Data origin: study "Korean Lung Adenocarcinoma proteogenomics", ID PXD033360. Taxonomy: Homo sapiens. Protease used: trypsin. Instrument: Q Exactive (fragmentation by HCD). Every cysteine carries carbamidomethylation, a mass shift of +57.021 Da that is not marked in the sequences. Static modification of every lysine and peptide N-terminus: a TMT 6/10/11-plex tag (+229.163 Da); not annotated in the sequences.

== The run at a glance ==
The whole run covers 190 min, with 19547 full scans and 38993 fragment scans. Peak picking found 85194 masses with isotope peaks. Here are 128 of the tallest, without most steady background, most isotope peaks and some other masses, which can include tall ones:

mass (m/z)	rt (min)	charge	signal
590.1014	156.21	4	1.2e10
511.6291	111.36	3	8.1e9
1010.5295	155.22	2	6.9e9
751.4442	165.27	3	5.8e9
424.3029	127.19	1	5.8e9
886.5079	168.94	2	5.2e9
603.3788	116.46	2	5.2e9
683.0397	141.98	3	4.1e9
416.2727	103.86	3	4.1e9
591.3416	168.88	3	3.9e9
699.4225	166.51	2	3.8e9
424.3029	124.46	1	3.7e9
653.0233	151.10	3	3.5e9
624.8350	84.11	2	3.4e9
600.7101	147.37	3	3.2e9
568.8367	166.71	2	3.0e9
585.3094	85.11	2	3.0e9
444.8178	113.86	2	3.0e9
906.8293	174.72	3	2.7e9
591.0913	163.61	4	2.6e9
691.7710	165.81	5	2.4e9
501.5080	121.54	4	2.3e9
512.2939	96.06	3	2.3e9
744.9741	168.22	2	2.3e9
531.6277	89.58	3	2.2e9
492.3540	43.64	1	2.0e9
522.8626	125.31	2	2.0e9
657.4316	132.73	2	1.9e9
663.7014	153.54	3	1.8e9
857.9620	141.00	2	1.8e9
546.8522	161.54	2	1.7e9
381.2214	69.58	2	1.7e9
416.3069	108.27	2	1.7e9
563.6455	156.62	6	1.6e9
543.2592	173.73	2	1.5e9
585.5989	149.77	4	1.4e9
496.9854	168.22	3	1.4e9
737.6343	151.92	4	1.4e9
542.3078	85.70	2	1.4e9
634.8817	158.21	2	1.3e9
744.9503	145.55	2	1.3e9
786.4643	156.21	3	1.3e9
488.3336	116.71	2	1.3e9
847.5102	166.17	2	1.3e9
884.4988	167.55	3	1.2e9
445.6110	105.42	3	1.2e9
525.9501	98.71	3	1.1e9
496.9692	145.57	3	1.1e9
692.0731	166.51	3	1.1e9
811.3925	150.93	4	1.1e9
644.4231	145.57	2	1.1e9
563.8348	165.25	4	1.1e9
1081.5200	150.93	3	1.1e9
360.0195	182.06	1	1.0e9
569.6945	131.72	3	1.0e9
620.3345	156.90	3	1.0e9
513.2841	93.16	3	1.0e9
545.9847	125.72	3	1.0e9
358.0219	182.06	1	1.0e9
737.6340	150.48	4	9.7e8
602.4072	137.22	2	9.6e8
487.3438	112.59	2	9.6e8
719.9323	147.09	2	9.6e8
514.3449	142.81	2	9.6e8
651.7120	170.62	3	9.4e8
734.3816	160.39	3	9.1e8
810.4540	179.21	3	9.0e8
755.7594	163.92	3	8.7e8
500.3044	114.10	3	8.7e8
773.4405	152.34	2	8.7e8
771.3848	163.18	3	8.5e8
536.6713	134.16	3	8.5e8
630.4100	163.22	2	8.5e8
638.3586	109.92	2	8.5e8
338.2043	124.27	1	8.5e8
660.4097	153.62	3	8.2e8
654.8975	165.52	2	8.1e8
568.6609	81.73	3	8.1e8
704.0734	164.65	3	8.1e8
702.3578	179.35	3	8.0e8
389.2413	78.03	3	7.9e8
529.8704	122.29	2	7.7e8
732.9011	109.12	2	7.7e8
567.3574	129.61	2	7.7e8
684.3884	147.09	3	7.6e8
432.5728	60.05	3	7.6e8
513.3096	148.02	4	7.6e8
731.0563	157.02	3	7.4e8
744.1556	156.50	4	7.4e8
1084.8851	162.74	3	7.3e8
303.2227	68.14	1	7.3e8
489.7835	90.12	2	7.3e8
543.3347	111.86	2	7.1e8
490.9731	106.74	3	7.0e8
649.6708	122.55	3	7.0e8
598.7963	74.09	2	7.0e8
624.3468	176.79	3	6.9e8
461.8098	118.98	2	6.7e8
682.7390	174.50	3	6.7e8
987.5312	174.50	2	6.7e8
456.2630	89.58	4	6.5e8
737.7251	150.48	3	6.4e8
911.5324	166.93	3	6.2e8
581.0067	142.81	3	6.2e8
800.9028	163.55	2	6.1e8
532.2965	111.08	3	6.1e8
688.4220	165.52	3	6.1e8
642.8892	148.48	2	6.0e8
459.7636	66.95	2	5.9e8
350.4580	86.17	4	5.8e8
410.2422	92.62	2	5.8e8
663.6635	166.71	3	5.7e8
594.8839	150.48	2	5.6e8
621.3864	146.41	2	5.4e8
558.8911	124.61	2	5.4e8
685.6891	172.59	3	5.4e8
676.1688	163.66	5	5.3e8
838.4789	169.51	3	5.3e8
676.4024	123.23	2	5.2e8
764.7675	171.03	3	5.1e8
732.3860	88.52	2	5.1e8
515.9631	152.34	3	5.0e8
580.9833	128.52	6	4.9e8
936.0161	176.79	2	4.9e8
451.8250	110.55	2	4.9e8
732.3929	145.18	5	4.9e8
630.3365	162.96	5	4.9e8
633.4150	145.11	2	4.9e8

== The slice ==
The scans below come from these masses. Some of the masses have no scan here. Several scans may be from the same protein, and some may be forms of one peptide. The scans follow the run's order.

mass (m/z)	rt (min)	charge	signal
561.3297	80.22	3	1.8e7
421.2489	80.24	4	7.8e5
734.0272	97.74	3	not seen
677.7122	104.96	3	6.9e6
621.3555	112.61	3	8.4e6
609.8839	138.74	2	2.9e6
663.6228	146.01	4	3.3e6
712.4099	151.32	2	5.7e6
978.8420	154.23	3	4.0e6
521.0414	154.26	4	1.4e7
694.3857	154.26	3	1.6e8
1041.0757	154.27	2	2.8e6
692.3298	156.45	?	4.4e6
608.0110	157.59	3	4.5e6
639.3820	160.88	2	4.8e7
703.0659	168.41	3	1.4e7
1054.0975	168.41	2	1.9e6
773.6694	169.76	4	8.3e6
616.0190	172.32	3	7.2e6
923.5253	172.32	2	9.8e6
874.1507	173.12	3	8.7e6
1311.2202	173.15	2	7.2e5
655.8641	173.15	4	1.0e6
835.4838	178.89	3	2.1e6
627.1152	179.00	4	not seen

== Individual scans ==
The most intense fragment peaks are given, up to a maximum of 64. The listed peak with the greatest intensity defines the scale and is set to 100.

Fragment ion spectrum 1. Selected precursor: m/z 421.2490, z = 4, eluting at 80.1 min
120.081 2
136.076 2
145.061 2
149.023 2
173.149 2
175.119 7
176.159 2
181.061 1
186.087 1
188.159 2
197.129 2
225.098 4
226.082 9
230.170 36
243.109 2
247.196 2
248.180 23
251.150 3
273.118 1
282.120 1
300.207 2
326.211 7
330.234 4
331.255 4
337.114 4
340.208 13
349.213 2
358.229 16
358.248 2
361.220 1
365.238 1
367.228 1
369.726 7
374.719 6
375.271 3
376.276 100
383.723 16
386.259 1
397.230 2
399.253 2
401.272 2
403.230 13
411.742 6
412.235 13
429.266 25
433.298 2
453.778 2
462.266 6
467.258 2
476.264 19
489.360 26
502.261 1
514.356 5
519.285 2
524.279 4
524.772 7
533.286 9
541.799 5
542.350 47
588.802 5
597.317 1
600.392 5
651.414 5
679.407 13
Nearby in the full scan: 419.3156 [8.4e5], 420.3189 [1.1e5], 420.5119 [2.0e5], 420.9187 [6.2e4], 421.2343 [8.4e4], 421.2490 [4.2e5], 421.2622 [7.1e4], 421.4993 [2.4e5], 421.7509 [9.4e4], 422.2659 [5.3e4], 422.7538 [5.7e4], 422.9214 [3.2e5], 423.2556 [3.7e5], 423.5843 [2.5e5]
Best match: QALHSGQNQLK (0.99)
Matched peaks:
mz,ion
145.061,int. SG
186.087,int. GQ
225.098,int. HS
230.170,tag ion
243.109,int. QN
251.150,int. LH
273.118,int. SGQ
282.120,int. HSG
330.234,a1
340.208,b4^2+
358.229,b1
374.719,b5-H2O^2+
376.276,y1
383.723,b5^2+
401.272,a2
403.230,b6-H2O^2+
412.235,b6^2+
429.266,b2
467.258,b7-H2O^2+
476.264,b7^2+
489.360,y2
514.356,a3
524.279,b8-H2O^2+
524.772,b8-NH3^2+
533.286,b8^2+
542.350,b3
588.802,b9-NH3^2+
597.317,b9^2+
600.392,y3-NH3
651.414,a4
679.407,b4

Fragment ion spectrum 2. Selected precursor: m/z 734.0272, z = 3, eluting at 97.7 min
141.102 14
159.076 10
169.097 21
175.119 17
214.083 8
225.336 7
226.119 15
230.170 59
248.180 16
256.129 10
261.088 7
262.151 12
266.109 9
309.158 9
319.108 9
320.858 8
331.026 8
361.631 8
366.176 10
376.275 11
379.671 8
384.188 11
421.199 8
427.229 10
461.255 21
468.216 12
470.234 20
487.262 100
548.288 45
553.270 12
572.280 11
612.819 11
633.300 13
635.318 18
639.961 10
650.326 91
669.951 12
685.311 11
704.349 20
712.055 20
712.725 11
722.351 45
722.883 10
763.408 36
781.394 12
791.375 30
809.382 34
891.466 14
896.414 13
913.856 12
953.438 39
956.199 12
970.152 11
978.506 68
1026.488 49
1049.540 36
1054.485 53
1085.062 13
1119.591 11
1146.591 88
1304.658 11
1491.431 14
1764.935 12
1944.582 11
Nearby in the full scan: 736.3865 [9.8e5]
Best match: SGSSSSSSGTPASQLYPQSR (0.99)
Matched peaks:
mz,ion
141.102,int. PA-CO
159.076,int. GT
169.097,int. PA
175.119,y1
226.119,int. PQ
230.170,tag ion
256.129,int. GTP
262.151,y2
384.188,int. PASQ
461.255,b3
470.234,y4-NH3
487.262,y4
548.288,b4
633.300,y5-NH3
635.318,b5
650.326,y5
722.351,b6
763.408,y6
781.394,a7
791.375,b7-H2O
809.382,b7
891.466,y7
896.414,b8
953.438,b9
978.506,y8
1026.488,a10
1049.540,y9
1054.485,b10
1146.591,y10
1304.658,y12

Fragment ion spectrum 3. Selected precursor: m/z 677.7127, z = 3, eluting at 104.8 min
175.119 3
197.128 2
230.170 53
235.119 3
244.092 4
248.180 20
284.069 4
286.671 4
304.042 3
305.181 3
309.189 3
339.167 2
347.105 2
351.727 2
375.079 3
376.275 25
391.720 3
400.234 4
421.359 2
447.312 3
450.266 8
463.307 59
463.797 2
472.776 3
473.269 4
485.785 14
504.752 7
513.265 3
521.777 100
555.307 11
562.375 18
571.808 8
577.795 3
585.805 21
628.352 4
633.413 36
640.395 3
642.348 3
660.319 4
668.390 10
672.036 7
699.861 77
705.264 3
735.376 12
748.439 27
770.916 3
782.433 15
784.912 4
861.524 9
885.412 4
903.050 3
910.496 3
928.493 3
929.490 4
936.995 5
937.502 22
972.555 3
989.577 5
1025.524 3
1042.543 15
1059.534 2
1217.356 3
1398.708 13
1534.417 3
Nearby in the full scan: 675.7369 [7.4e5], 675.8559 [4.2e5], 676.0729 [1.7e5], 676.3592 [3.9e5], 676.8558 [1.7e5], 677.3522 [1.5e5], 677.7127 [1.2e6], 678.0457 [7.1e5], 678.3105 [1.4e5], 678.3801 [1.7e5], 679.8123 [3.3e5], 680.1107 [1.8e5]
Best match: GERLNQDQLDAVSK (0.99)
Matched peaks:
mz,ion
230.170,tag ion
244.092,int. QD
286.671,b3^2+
376.275,y1
391.720,b5-NH3^2+
400.234,b5^2+
463.307,y2
513.265,b7-NH3^2+
521.777,b7^2+
555.307,b3-NH3
562.375,y3
585.805,b8^2+
633.413,y4
642.348,b9^2+
668.390,b4-NH3
672.036,precursor-NH3^3+
699.861,b10^2+
735.376,b11^2+
748.439,y5
782.433,b5-NH3
784.912,b12^2+
861.524,y6
910.496,b6-NH3
972.555,y7-NH3
989.577,y7
1025.524,b7-NH3
1042.543,b7
1398.708,b10

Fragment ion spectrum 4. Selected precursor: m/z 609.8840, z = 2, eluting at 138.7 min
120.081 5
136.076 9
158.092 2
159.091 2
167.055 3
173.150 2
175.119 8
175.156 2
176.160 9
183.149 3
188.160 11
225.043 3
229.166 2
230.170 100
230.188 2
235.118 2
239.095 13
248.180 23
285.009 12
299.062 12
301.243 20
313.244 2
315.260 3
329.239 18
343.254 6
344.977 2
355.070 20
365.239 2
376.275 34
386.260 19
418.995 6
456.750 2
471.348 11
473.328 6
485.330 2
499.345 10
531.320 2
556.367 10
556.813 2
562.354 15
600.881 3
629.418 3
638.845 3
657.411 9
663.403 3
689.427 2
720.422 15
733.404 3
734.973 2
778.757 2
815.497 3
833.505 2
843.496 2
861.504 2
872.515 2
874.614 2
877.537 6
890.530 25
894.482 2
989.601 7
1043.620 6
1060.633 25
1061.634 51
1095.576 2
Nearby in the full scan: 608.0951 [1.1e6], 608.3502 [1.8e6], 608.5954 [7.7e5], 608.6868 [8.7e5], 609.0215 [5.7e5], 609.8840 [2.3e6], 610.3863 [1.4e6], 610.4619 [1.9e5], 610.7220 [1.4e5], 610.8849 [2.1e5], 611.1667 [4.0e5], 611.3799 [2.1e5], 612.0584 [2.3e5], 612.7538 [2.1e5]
Best match: VGLGTWK (0.99)
Matched peaks:
mz,ion
159.091,immonium W
230.170,tag ion
301.243,a1
329.239,b1
376.275,y1
386.260,b2
471.348,a3
499.345,b3
556.367,b4
562.354,y2
600.881,precursor-H2O^2+
629.418,a5
657.411,b5
663.403,y3
720.422,y4
815.497,y5-H2O
833.505,y5
843.496,b6
872.515,y6-H2O
890.530,y6

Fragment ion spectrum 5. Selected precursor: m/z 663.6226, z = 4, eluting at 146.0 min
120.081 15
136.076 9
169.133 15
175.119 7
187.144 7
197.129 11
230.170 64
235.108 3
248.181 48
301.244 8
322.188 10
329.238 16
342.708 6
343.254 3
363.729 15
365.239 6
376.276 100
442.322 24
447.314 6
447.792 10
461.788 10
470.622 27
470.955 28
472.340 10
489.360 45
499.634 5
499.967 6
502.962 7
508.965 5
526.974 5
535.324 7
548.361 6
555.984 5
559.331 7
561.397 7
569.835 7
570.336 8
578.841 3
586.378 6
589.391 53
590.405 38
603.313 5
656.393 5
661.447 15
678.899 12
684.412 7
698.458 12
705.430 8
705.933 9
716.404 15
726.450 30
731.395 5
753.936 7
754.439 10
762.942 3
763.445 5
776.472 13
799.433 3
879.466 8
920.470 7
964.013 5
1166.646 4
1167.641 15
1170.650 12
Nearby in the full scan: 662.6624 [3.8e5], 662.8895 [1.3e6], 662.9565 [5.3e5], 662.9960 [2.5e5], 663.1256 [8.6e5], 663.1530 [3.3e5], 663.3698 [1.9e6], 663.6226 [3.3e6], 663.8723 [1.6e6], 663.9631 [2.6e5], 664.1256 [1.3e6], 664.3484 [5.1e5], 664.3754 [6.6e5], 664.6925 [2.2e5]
Best match: VIFHPVFSVM[Oxidation]VSASEDATIK (0.90)
Matched peaks:
mz,ion
120.081,immonium F
169.133,int. PV-CO
197.129,int. PV
230.170,tag ion
235.108,int. FS
301.244,a1
329.238,b1
363.729,b4^2+
376.276,y1
442.322,b2
461.788,b6^2+
489.360,y2
535.324,b7^2+
561.397,a3
569.835,b8-H2O^2+
570.336,b8-H2O^2+ M+1
578.841,b8^2+
589.391,b3
590.405,y3
661.447,y4
698.458,a4
726.450,b4
776.472,y5

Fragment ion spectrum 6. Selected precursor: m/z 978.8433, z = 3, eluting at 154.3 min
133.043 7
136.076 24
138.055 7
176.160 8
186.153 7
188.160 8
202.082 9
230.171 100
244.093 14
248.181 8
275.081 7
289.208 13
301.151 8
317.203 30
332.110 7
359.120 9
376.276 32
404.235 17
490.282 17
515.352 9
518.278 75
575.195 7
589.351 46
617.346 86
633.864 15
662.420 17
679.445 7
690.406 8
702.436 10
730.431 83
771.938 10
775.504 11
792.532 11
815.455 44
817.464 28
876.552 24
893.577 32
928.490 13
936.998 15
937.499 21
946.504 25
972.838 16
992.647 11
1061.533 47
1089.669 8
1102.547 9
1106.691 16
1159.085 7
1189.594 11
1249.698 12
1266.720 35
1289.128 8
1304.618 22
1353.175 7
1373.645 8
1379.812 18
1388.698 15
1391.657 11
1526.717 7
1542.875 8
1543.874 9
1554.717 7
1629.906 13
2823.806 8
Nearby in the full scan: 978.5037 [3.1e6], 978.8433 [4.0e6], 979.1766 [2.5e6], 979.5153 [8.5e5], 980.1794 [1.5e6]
Best match: SSNVLSEDQDSYLCNVTLFRK with an M+1 precursor (0.99)
Matched peaks:
mz,ion
133.043,immonium C(cam)
136.076,immonium Y
202.082,int. SN
230.171,tag ion
244.093,int. DQ
275.081,int. CN
289.208,a1
301.151,int. SNV
317.203,b1
332.110,int. SED
359.120,int. DQD
376.276,y1
404.235,b2
490.282,a3
515.352,y2-NH3
518.278,b3
589.351,a4
617.346,b4
633.864,y8^2+
662.420,y3-NH3
679.445,y3
690.406,y9^2+
702.436,a5
730.431,b5
771.938,y10^2+
775.504,y4-NH3
792.532,y4
815.455,y11^2+
817.464,b6
876.552,y5-NH3
893.577,y5
928.490,b7-H2O
936.998,y13^2+
937.499,y13^2+ M+1
946.504,b7
972.838,precursor-NH3^3+
992.647,y6
1061.533,b8
1089.669,y7-NH3
1102.547,y16^2+
1106.691,y7
1159.085,y17^2+
1189.594,b9
1249.698,y8-NH3
1266.720,y8
1304.618,b10
1373.645,b11-H2O
1379.812,y9
1391.657,b11
1526.717,a12
1542.875,y10
1543.874,y10 M+1
1554.717,b12
1629.906,y11

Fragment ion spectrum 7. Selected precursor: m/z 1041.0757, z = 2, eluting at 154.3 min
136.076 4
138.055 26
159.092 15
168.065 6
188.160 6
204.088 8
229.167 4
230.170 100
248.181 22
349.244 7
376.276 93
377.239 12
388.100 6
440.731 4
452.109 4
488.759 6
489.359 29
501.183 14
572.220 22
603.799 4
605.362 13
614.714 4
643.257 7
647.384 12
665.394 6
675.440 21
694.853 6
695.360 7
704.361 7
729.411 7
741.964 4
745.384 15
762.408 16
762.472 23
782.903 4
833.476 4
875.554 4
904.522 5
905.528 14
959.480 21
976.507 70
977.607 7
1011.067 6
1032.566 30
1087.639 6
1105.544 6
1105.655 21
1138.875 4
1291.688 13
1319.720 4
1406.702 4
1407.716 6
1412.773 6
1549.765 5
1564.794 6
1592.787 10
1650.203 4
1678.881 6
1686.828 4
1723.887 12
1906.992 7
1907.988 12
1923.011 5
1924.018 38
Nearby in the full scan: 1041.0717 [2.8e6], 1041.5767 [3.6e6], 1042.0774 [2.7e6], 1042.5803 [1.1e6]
Best match: FNRDVDETISWIK (0.99)
Matched peaks:
mz,ion
159.092,immonium W
230.170,tag ion
349.244,a1
376.276,y1
377.239,b1
488.759,b6^2+
489.359,y2
603.799,b8^2+
647.384,b3
675.440,y3
694.853,b10-H2O^2+
695.360,b10-H2O^2+ M+1
745.384,b4-NH3
762.408,b4
762.472,y4
875.554,y5
959.480,b6-NH3
976.507,b6
1032.566,precursor-NH3^2+
1087.639,y7-H2O
1105.544,b7
1105.655,y7
1406.702,b10
1407.716,b10 M+1
1564.794,a11
1592.787,b11

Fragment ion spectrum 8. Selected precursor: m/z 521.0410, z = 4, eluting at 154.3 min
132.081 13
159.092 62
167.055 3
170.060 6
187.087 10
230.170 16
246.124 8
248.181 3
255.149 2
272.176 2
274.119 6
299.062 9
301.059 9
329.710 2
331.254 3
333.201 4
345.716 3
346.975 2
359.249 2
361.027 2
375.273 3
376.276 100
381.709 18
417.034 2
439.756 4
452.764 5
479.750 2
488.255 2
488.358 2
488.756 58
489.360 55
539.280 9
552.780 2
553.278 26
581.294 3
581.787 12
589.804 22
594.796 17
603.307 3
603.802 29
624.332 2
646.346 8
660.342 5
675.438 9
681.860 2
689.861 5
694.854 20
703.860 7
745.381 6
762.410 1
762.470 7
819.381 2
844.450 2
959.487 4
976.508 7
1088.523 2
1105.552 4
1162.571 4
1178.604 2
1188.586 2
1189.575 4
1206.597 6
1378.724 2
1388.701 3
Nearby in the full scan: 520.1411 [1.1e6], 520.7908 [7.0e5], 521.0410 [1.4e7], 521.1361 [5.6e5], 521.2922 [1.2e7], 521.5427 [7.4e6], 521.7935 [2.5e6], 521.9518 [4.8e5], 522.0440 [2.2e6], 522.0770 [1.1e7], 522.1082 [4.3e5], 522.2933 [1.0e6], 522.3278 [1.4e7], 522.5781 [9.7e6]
The same neutral mass as scan 7, at another charge and at about the same time. Recurring here: that scan's b6, b6^2+, b7, b8^2+, y1, y2, y3 and y4.
Best match: FNRDVDETISWIK (0.99)
Matched peaks:
mz,ion
159.092,immonium W
230.170,tag ion
246.124,int. SW-CO
274.119,int. SW
329.710,y3-NH3^2+
359.249,y1-NH3
376.276,y1
381.709,b4^2+
479.750,b6-H2O^2+
488.756,b6^2+
489.360,y2
553.278,b7^2+
594.796,b8-H2O^2+
603.802,b8^2+
660.342,b9^2+
675.438,y3
694.854,b10-H2O^2+
703.860,b10^2+
745.381,b4-NH3
762.410,b4
762.470,y4
844.450,b5-NH3
959.487,b6-NH3
976.508,b6
1088.523,b7-NH3
1105.552,b7
1178.604,a8
1188.586,b8-H2O
1189.575,b8-NH3
1206.597,b8
1388.701,b10-H2O

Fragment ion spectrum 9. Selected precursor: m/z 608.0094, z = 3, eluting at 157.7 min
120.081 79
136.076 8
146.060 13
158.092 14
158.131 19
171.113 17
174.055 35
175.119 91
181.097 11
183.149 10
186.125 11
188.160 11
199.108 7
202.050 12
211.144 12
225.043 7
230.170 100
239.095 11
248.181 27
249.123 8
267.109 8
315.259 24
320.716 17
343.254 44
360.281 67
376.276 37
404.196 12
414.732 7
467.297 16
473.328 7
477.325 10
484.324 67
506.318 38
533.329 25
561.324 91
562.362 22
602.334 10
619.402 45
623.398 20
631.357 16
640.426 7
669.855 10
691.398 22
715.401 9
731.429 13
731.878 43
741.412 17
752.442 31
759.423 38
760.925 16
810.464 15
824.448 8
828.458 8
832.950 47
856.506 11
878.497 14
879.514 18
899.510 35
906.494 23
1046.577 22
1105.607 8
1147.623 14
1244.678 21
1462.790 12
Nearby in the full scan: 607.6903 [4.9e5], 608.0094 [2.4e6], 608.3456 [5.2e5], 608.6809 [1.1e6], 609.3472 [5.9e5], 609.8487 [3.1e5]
Best match: LW[Dioxidation]PTFFERPLVR (0.90)
Matched peaks:
mz,ion
120.081,immonium F
158.092,y1-NH3
171.113,int. PT-CO
175.119,y1
181.097,int. PT-H2O
183.149,int. PL-CO
199.108,int. PT
211.144,int. PL
230.170,tag ion
249.123,int. TF
315.259,a1
320.716,y5^2+
343.254,b1
467.297,y4-NH3
484.324,y4
533.329,a2
561.324,b2
602.334,precursor-NH3^3+
623.398,y5-NH3
631.357,y10^2+
640.426,y5
669.855,b8^2+
731.429,a4
731.878,y11-NH3^2+
741.412,b4-H2O
752.442,y6-NH3
759.423,b4
878.497,a5
899.510,y7-NH3
906.494,b5
1046.577,y8-NH3
1147.623,y9-NH3
1244.678,y10-NH3

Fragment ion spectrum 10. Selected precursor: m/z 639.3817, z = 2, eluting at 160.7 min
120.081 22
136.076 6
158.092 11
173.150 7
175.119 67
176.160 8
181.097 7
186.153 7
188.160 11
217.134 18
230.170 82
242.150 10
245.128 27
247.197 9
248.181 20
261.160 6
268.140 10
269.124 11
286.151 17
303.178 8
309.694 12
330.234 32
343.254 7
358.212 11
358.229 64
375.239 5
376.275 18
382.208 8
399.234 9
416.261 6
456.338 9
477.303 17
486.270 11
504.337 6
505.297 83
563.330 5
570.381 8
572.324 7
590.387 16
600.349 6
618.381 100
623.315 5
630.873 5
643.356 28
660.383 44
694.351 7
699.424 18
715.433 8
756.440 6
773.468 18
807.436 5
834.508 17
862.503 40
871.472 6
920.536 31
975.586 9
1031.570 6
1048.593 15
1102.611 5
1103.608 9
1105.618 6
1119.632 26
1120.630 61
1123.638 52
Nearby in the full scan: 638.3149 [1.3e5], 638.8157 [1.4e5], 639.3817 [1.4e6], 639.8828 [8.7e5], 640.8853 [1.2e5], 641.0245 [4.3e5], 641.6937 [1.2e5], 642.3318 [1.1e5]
Best match: QFLPFLQR (0.99)
Matched peaks:
mz,ion
120.081,immonium F
158.092,y1-NH3
175.119,y1
217.134,int. PF-CO
230.170,tag ion
242.150,int. LQ
245.128,int. PF
261.160,int. FL
286.151,y2-NH3
303.178,y2
330.234,a1
358.212,int. FLP
358.229,b1
399.234,y3-NH3
416.261,y3
477.303,a2
486.270,int. PFLQ
505.297,b2
563.330,y4
590.387,a3
618.381,b3
630.873,precursor-NH3^2+
643.356,y5-NH3
660.383,y5
715.433,b4
756.440,y6-NH3
773.468,y6
834.508,a5
862.503,b5
920.536,y7
975.586,b6

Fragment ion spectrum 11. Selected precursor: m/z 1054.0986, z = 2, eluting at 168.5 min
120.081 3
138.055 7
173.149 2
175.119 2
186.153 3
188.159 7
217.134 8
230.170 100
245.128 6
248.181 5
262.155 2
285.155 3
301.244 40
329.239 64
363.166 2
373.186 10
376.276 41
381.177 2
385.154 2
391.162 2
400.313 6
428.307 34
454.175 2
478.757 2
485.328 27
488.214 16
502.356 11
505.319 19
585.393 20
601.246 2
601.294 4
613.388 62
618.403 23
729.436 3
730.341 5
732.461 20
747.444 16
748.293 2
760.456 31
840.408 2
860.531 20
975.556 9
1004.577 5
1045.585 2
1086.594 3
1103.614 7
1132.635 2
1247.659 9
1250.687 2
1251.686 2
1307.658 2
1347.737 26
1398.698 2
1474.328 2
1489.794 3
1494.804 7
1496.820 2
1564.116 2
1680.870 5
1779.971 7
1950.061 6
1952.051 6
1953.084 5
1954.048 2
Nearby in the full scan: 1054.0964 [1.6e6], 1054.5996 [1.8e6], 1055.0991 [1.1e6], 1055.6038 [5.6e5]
Best match: VVGQFPFQDIELEK (0.99)
Matched peaks:
mz,ion
120.081,immonium F
217.134,int. FP-CO
230.170,tag ion
245.128,int. FP
285.155,int. VGQ
301.244,a1
329.239,b1
373.186,int. QFP
376.276,y1
391.162,int. FQD
400.313,a2
428.307,b2
485.328,b3
488.214,int. PFQD
505.319,y2
585.393,a4
601.294,int. PFQDI
613.388,b4
618.403,y3
729.436,y4-H2O
730.341,int. PFQDIE
732.461,a5
747.444,y4
760.456,b5
860.531,y5
975.556,y6
1004.577,b7
1045.585,precursor-NH3^2+
1086.594,y7-NH3
1103.614,y7
1132.635,b8
1247.659,b9
1250.687,y8
1251.686,y8 M+1
1347.737,y9
1489.794,b11
1494.804,y10

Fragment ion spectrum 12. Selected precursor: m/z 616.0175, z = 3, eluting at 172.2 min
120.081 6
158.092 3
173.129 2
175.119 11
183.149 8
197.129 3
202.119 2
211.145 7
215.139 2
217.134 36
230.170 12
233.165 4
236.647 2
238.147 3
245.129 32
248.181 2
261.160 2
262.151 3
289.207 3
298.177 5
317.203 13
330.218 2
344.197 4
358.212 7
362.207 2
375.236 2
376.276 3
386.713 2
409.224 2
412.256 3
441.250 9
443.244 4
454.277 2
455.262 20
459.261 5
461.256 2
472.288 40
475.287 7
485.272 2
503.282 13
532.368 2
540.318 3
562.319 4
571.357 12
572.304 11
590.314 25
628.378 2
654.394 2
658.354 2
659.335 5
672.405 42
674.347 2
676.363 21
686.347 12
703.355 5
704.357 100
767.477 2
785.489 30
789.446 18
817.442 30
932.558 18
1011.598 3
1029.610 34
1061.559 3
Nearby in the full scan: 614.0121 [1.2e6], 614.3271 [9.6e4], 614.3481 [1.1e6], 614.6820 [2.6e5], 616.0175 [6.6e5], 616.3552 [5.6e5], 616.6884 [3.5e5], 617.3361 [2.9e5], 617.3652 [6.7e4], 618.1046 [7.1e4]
Best match: SWSNIPFITVPLSR (0.99)
Matched peaks:
mz,ion
120.081,immonium F
158.092,y1-NH3
175.119,y1
183.149,int. IP-CO
197.129,int. VP
211.145,int. IP
215.139,int. IT
217.134,int. PF-CO
230.170,tag ion
233.165,int. FI-CO
236.647,y4^2+
245.129,int. PF
261.160,int. FI
262.151,y2
289.207,a1
298.177,int. TVP
317.203,b1
344.197,int. FIT-H2O
358.212,y3-NH3
362.207,int. FIT
375.236,y3
454.277,y4-H2O
455.262,y4-NH3
459.261,int. PFIT
472.288,y4
475.287,a2
485.272,b2-H2O
503.282,b2
562.319,a3
571.357,y5
572.304,b3-H2O
590.314,b3
654.394,y6-H2O
672.405,y6
676.363,a4
686.347,b4-H2O
704.357,b4
767.477,y7-H2O
785.489,y7
789.446,a5
817.442,b5
932.558,y8
1011.598,y9-H2O
1029.610,y9
1061.559,b7

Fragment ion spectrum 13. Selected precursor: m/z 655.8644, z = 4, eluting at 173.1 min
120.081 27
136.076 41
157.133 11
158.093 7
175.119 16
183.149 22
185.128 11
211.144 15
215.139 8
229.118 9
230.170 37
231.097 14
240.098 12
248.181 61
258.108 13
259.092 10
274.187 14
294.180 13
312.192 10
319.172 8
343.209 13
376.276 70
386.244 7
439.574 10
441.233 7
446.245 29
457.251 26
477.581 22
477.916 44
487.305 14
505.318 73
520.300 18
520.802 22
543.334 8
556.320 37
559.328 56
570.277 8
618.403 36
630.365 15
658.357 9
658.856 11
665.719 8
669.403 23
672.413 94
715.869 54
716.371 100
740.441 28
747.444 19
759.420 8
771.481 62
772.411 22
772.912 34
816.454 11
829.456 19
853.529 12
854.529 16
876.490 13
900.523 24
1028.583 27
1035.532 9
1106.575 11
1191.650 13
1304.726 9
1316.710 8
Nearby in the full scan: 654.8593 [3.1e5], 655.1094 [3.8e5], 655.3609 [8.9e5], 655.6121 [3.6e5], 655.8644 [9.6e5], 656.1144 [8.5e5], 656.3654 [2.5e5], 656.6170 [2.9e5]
Best match: SELLVEQYLPLTEEELEK (0.99)
Matched peaks:
mz,ion
136.076,immonium Y
183.149,int. LP-CO
211.144,int. LP
215.139,int. LT
229.118,int. VE
230.170,tag ion
231.097,int. TE
240.098,int. EQ-H2O
258.108,int. EQ
259.092,int. EE
294.180,int. PLT-H2O
312.192,int. PLT
376.276,y1
441.233,int. PLTE
446.245,b2
487.305,y2-H2O
505.318,y2
559.328,b3
570.277,int. PLTEE
618.403,y3
658.856,y9^2+
672.413,b4
747.444,y4
771.481,b5
876.490,y5
900.523,b6
1028.583,b7
1106.575,y7
1191.650,b8
1304.726,b9
1316.710,y9

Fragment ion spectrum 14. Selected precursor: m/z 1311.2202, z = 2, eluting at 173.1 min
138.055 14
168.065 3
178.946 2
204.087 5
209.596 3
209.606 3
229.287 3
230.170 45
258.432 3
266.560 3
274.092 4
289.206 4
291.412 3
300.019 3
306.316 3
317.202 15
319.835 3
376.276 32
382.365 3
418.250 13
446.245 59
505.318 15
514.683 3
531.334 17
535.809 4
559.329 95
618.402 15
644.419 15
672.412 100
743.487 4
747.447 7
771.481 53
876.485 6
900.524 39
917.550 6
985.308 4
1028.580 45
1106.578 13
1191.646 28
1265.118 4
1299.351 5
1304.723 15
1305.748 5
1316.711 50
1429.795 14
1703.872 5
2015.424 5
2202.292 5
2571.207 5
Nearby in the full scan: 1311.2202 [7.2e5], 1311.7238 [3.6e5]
Best match: SELLVEQYLPLTEEELEK with an M+1 precursor (0.99)
Matched peaks:
mz,ion
230.170,tag ion
289.206,a1
317.202,b1
376.276,y1
418.250,a2
446.245,b2
505.318,y2
531.334,a3
559.329,b3
618.402,y3
644.419,a4
672.412,b4
743.487,a5
747.447,y4
771.481,b5
876.485,y5
900.524,b6
1028.580,b7
1106.578,y7
1191.646,b8
1304.723,b9
1316.711,y9
1429.795,y10

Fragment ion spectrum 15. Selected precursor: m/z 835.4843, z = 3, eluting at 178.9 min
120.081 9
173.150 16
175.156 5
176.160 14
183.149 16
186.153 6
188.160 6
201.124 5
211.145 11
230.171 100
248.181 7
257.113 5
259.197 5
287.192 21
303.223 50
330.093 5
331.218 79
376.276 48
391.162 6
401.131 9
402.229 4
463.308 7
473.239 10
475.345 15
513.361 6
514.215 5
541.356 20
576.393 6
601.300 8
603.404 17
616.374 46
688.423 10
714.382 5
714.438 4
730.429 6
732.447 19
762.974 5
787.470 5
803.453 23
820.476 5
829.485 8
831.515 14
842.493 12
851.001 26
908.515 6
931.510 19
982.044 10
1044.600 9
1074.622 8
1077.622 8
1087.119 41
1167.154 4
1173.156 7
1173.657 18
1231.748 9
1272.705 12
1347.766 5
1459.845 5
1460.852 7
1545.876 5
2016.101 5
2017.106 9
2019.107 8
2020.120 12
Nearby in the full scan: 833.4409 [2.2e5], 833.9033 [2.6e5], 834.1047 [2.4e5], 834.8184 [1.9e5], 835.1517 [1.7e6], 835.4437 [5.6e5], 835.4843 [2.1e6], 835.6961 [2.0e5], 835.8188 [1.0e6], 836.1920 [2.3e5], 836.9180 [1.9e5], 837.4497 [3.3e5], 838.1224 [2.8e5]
Best match: TPLFDQIIDMLRVEQVK with an M+1 precursor (0.99)
Matched peaks:
mz,ion
120.081,immonium F
183.149,int. PL-CO
211.145,int. PL
230.171,tag ion
303.223,a1
331.218,b1
376.276,y1
391.162,int. FDQ
473.239,int. PLFD
475.345,y2
513.361,a3
541.356,b3
601.300,int. PLFDQ
603.404,y3
616.374,y8^2+
688.423,b4
714.382,int. PLFDQI
714.438,y4-H2O
730.429,y10^2+
732.447,y4
803.453,b5
831.515,y5
842.493,y12-NH3^2+
851.001,y12^2+
908.515,y13^2+
931.510,b6
982.044,y14^2+
1044.600,b7
1087.119,y16^2+
1231.748,y8
1272.705,b9
1459.845,y10
1460.852,y10 M+1

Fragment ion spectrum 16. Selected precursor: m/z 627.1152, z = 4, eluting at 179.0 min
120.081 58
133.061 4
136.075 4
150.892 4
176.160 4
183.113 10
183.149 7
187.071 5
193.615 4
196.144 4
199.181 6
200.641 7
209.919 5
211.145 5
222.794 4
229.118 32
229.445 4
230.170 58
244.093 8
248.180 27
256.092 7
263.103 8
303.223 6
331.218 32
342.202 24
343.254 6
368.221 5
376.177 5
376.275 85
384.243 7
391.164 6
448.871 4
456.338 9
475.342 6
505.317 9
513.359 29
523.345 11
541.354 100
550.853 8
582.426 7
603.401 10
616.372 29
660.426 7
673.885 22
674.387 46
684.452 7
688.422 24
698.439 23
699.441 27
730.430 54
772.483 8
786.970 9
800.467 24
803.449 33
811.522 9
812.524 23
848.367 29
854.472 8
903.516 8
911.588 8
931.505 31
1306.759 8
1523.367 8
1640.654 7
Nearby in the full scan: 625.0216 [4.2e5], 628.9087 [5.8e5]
Best match: TPLFDQIIDMLRVEQVK with an M+2 precursor (0.99)
Matched peaks:
mz,ion
120.081,immonium F
183.149,int. PL-CO
211.145,int. PL
229.118,int. ID
230.170,tag ion
244.093,int. DQ
263.103,int. FD
303.223,a1
331.218,b1
342.202,int. IID
376.275,y1
391.164,int. FDQ
475.342,y2
513.359,a3
523.345,b3-H2O
541.354,b3
550.853,y7^2+
603.401,y3
616.372,y8^2+
660.426,a4
673.885,y9^2+
674.387,y9^2+ M+1
688.422,b4
730.430,y10^2+
786.970,y11^2+
803.449,b5
903.516,a6
931.505,b6

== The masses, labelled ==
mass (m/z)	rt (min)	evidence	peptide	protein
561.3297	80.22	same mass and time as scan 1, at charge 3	QALHSGQNQLK	ALDH18A1
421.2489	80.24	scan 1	QALHSGQNQLK	ALDH18A1
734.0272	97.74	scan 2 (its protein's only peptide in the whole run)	SGSSSSSSGTPASQLYPQSR	KIF3B (rests on one peptide)
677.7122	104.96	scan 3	GERLNQDQLDAVSK	CAPRIN1
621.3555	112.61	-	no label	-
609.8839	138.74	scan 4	VGLGTWK	AKR1B10
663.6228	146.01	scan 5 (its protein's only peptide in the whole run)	VIFHPVFSVM[Oxidation]VSASEDATIK	PAFAH1B1 (rests on one peptide)
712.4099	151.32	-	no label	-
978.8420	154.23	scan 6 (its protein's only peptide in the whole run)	SSNVLSEDQDSYLCNVTLFRK with an M+1 precursor	ATP6V1C1 (rests on one peptide)
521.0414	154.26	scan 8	FNRDVDETISWIK	SPTAN1
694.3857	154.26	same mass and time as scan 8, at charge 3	FNRDVDETISWIK	SPTAN1
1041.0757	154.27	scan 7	FNRDVDETISWIK	SPTAN1
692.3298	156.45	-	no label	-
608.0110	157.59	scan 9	LW[Dioxidation]PTFFERPLVR	AKR1B10
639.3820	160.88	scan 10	QFLPFLQR	SND1
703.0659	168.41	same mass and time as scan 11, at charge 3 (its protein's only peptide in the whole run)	VVGQFPFQDIELEK	EXOC6B (rests on one peptide)
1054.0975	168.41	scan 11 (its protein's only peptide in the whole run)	VVGQFPFQDIELEK	EXOC6B (rests on one peptide)
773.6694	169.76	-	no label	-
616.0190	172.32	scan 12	SWSNIPFITVPLSR	ALDH18A1
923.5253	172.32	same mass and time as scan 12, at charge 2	SWSNIPFITVPLSR	ALDH18A1
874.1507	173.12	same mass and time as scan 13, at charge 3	SELLVEQYLPLTEEELEK	PLIN2
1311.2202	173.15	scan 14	SELLVEQYLPLTEEELEK with an M+1 precursor	PLIN2
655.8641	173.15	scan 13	SELLVEQYLPLTEEELEK	PLIN2
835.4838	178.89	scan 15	TPLFDQIIDMLRVEQVK with an M+1 precursor	ALDH18A1
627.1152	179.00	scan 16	TPLFDQIIDMLRVEQVK with an M+2 precursor	ALDH18A1

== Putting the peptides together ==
- Scans 1, 12, 15 and 16: 3 peptides of Delta-1-pyrroline-5-carboxylate synthase (ALDH18A1, P54886). These scans cover residues 42-55, 139-149 and 627-643 of its 795 residues.
- Scans 4 and 9: 2 peptides of Aldo-keto reductase family 1 member B10 (AKR1B10, O60218). These scans cover residues 16-22 and 79-90 of its 316 residues.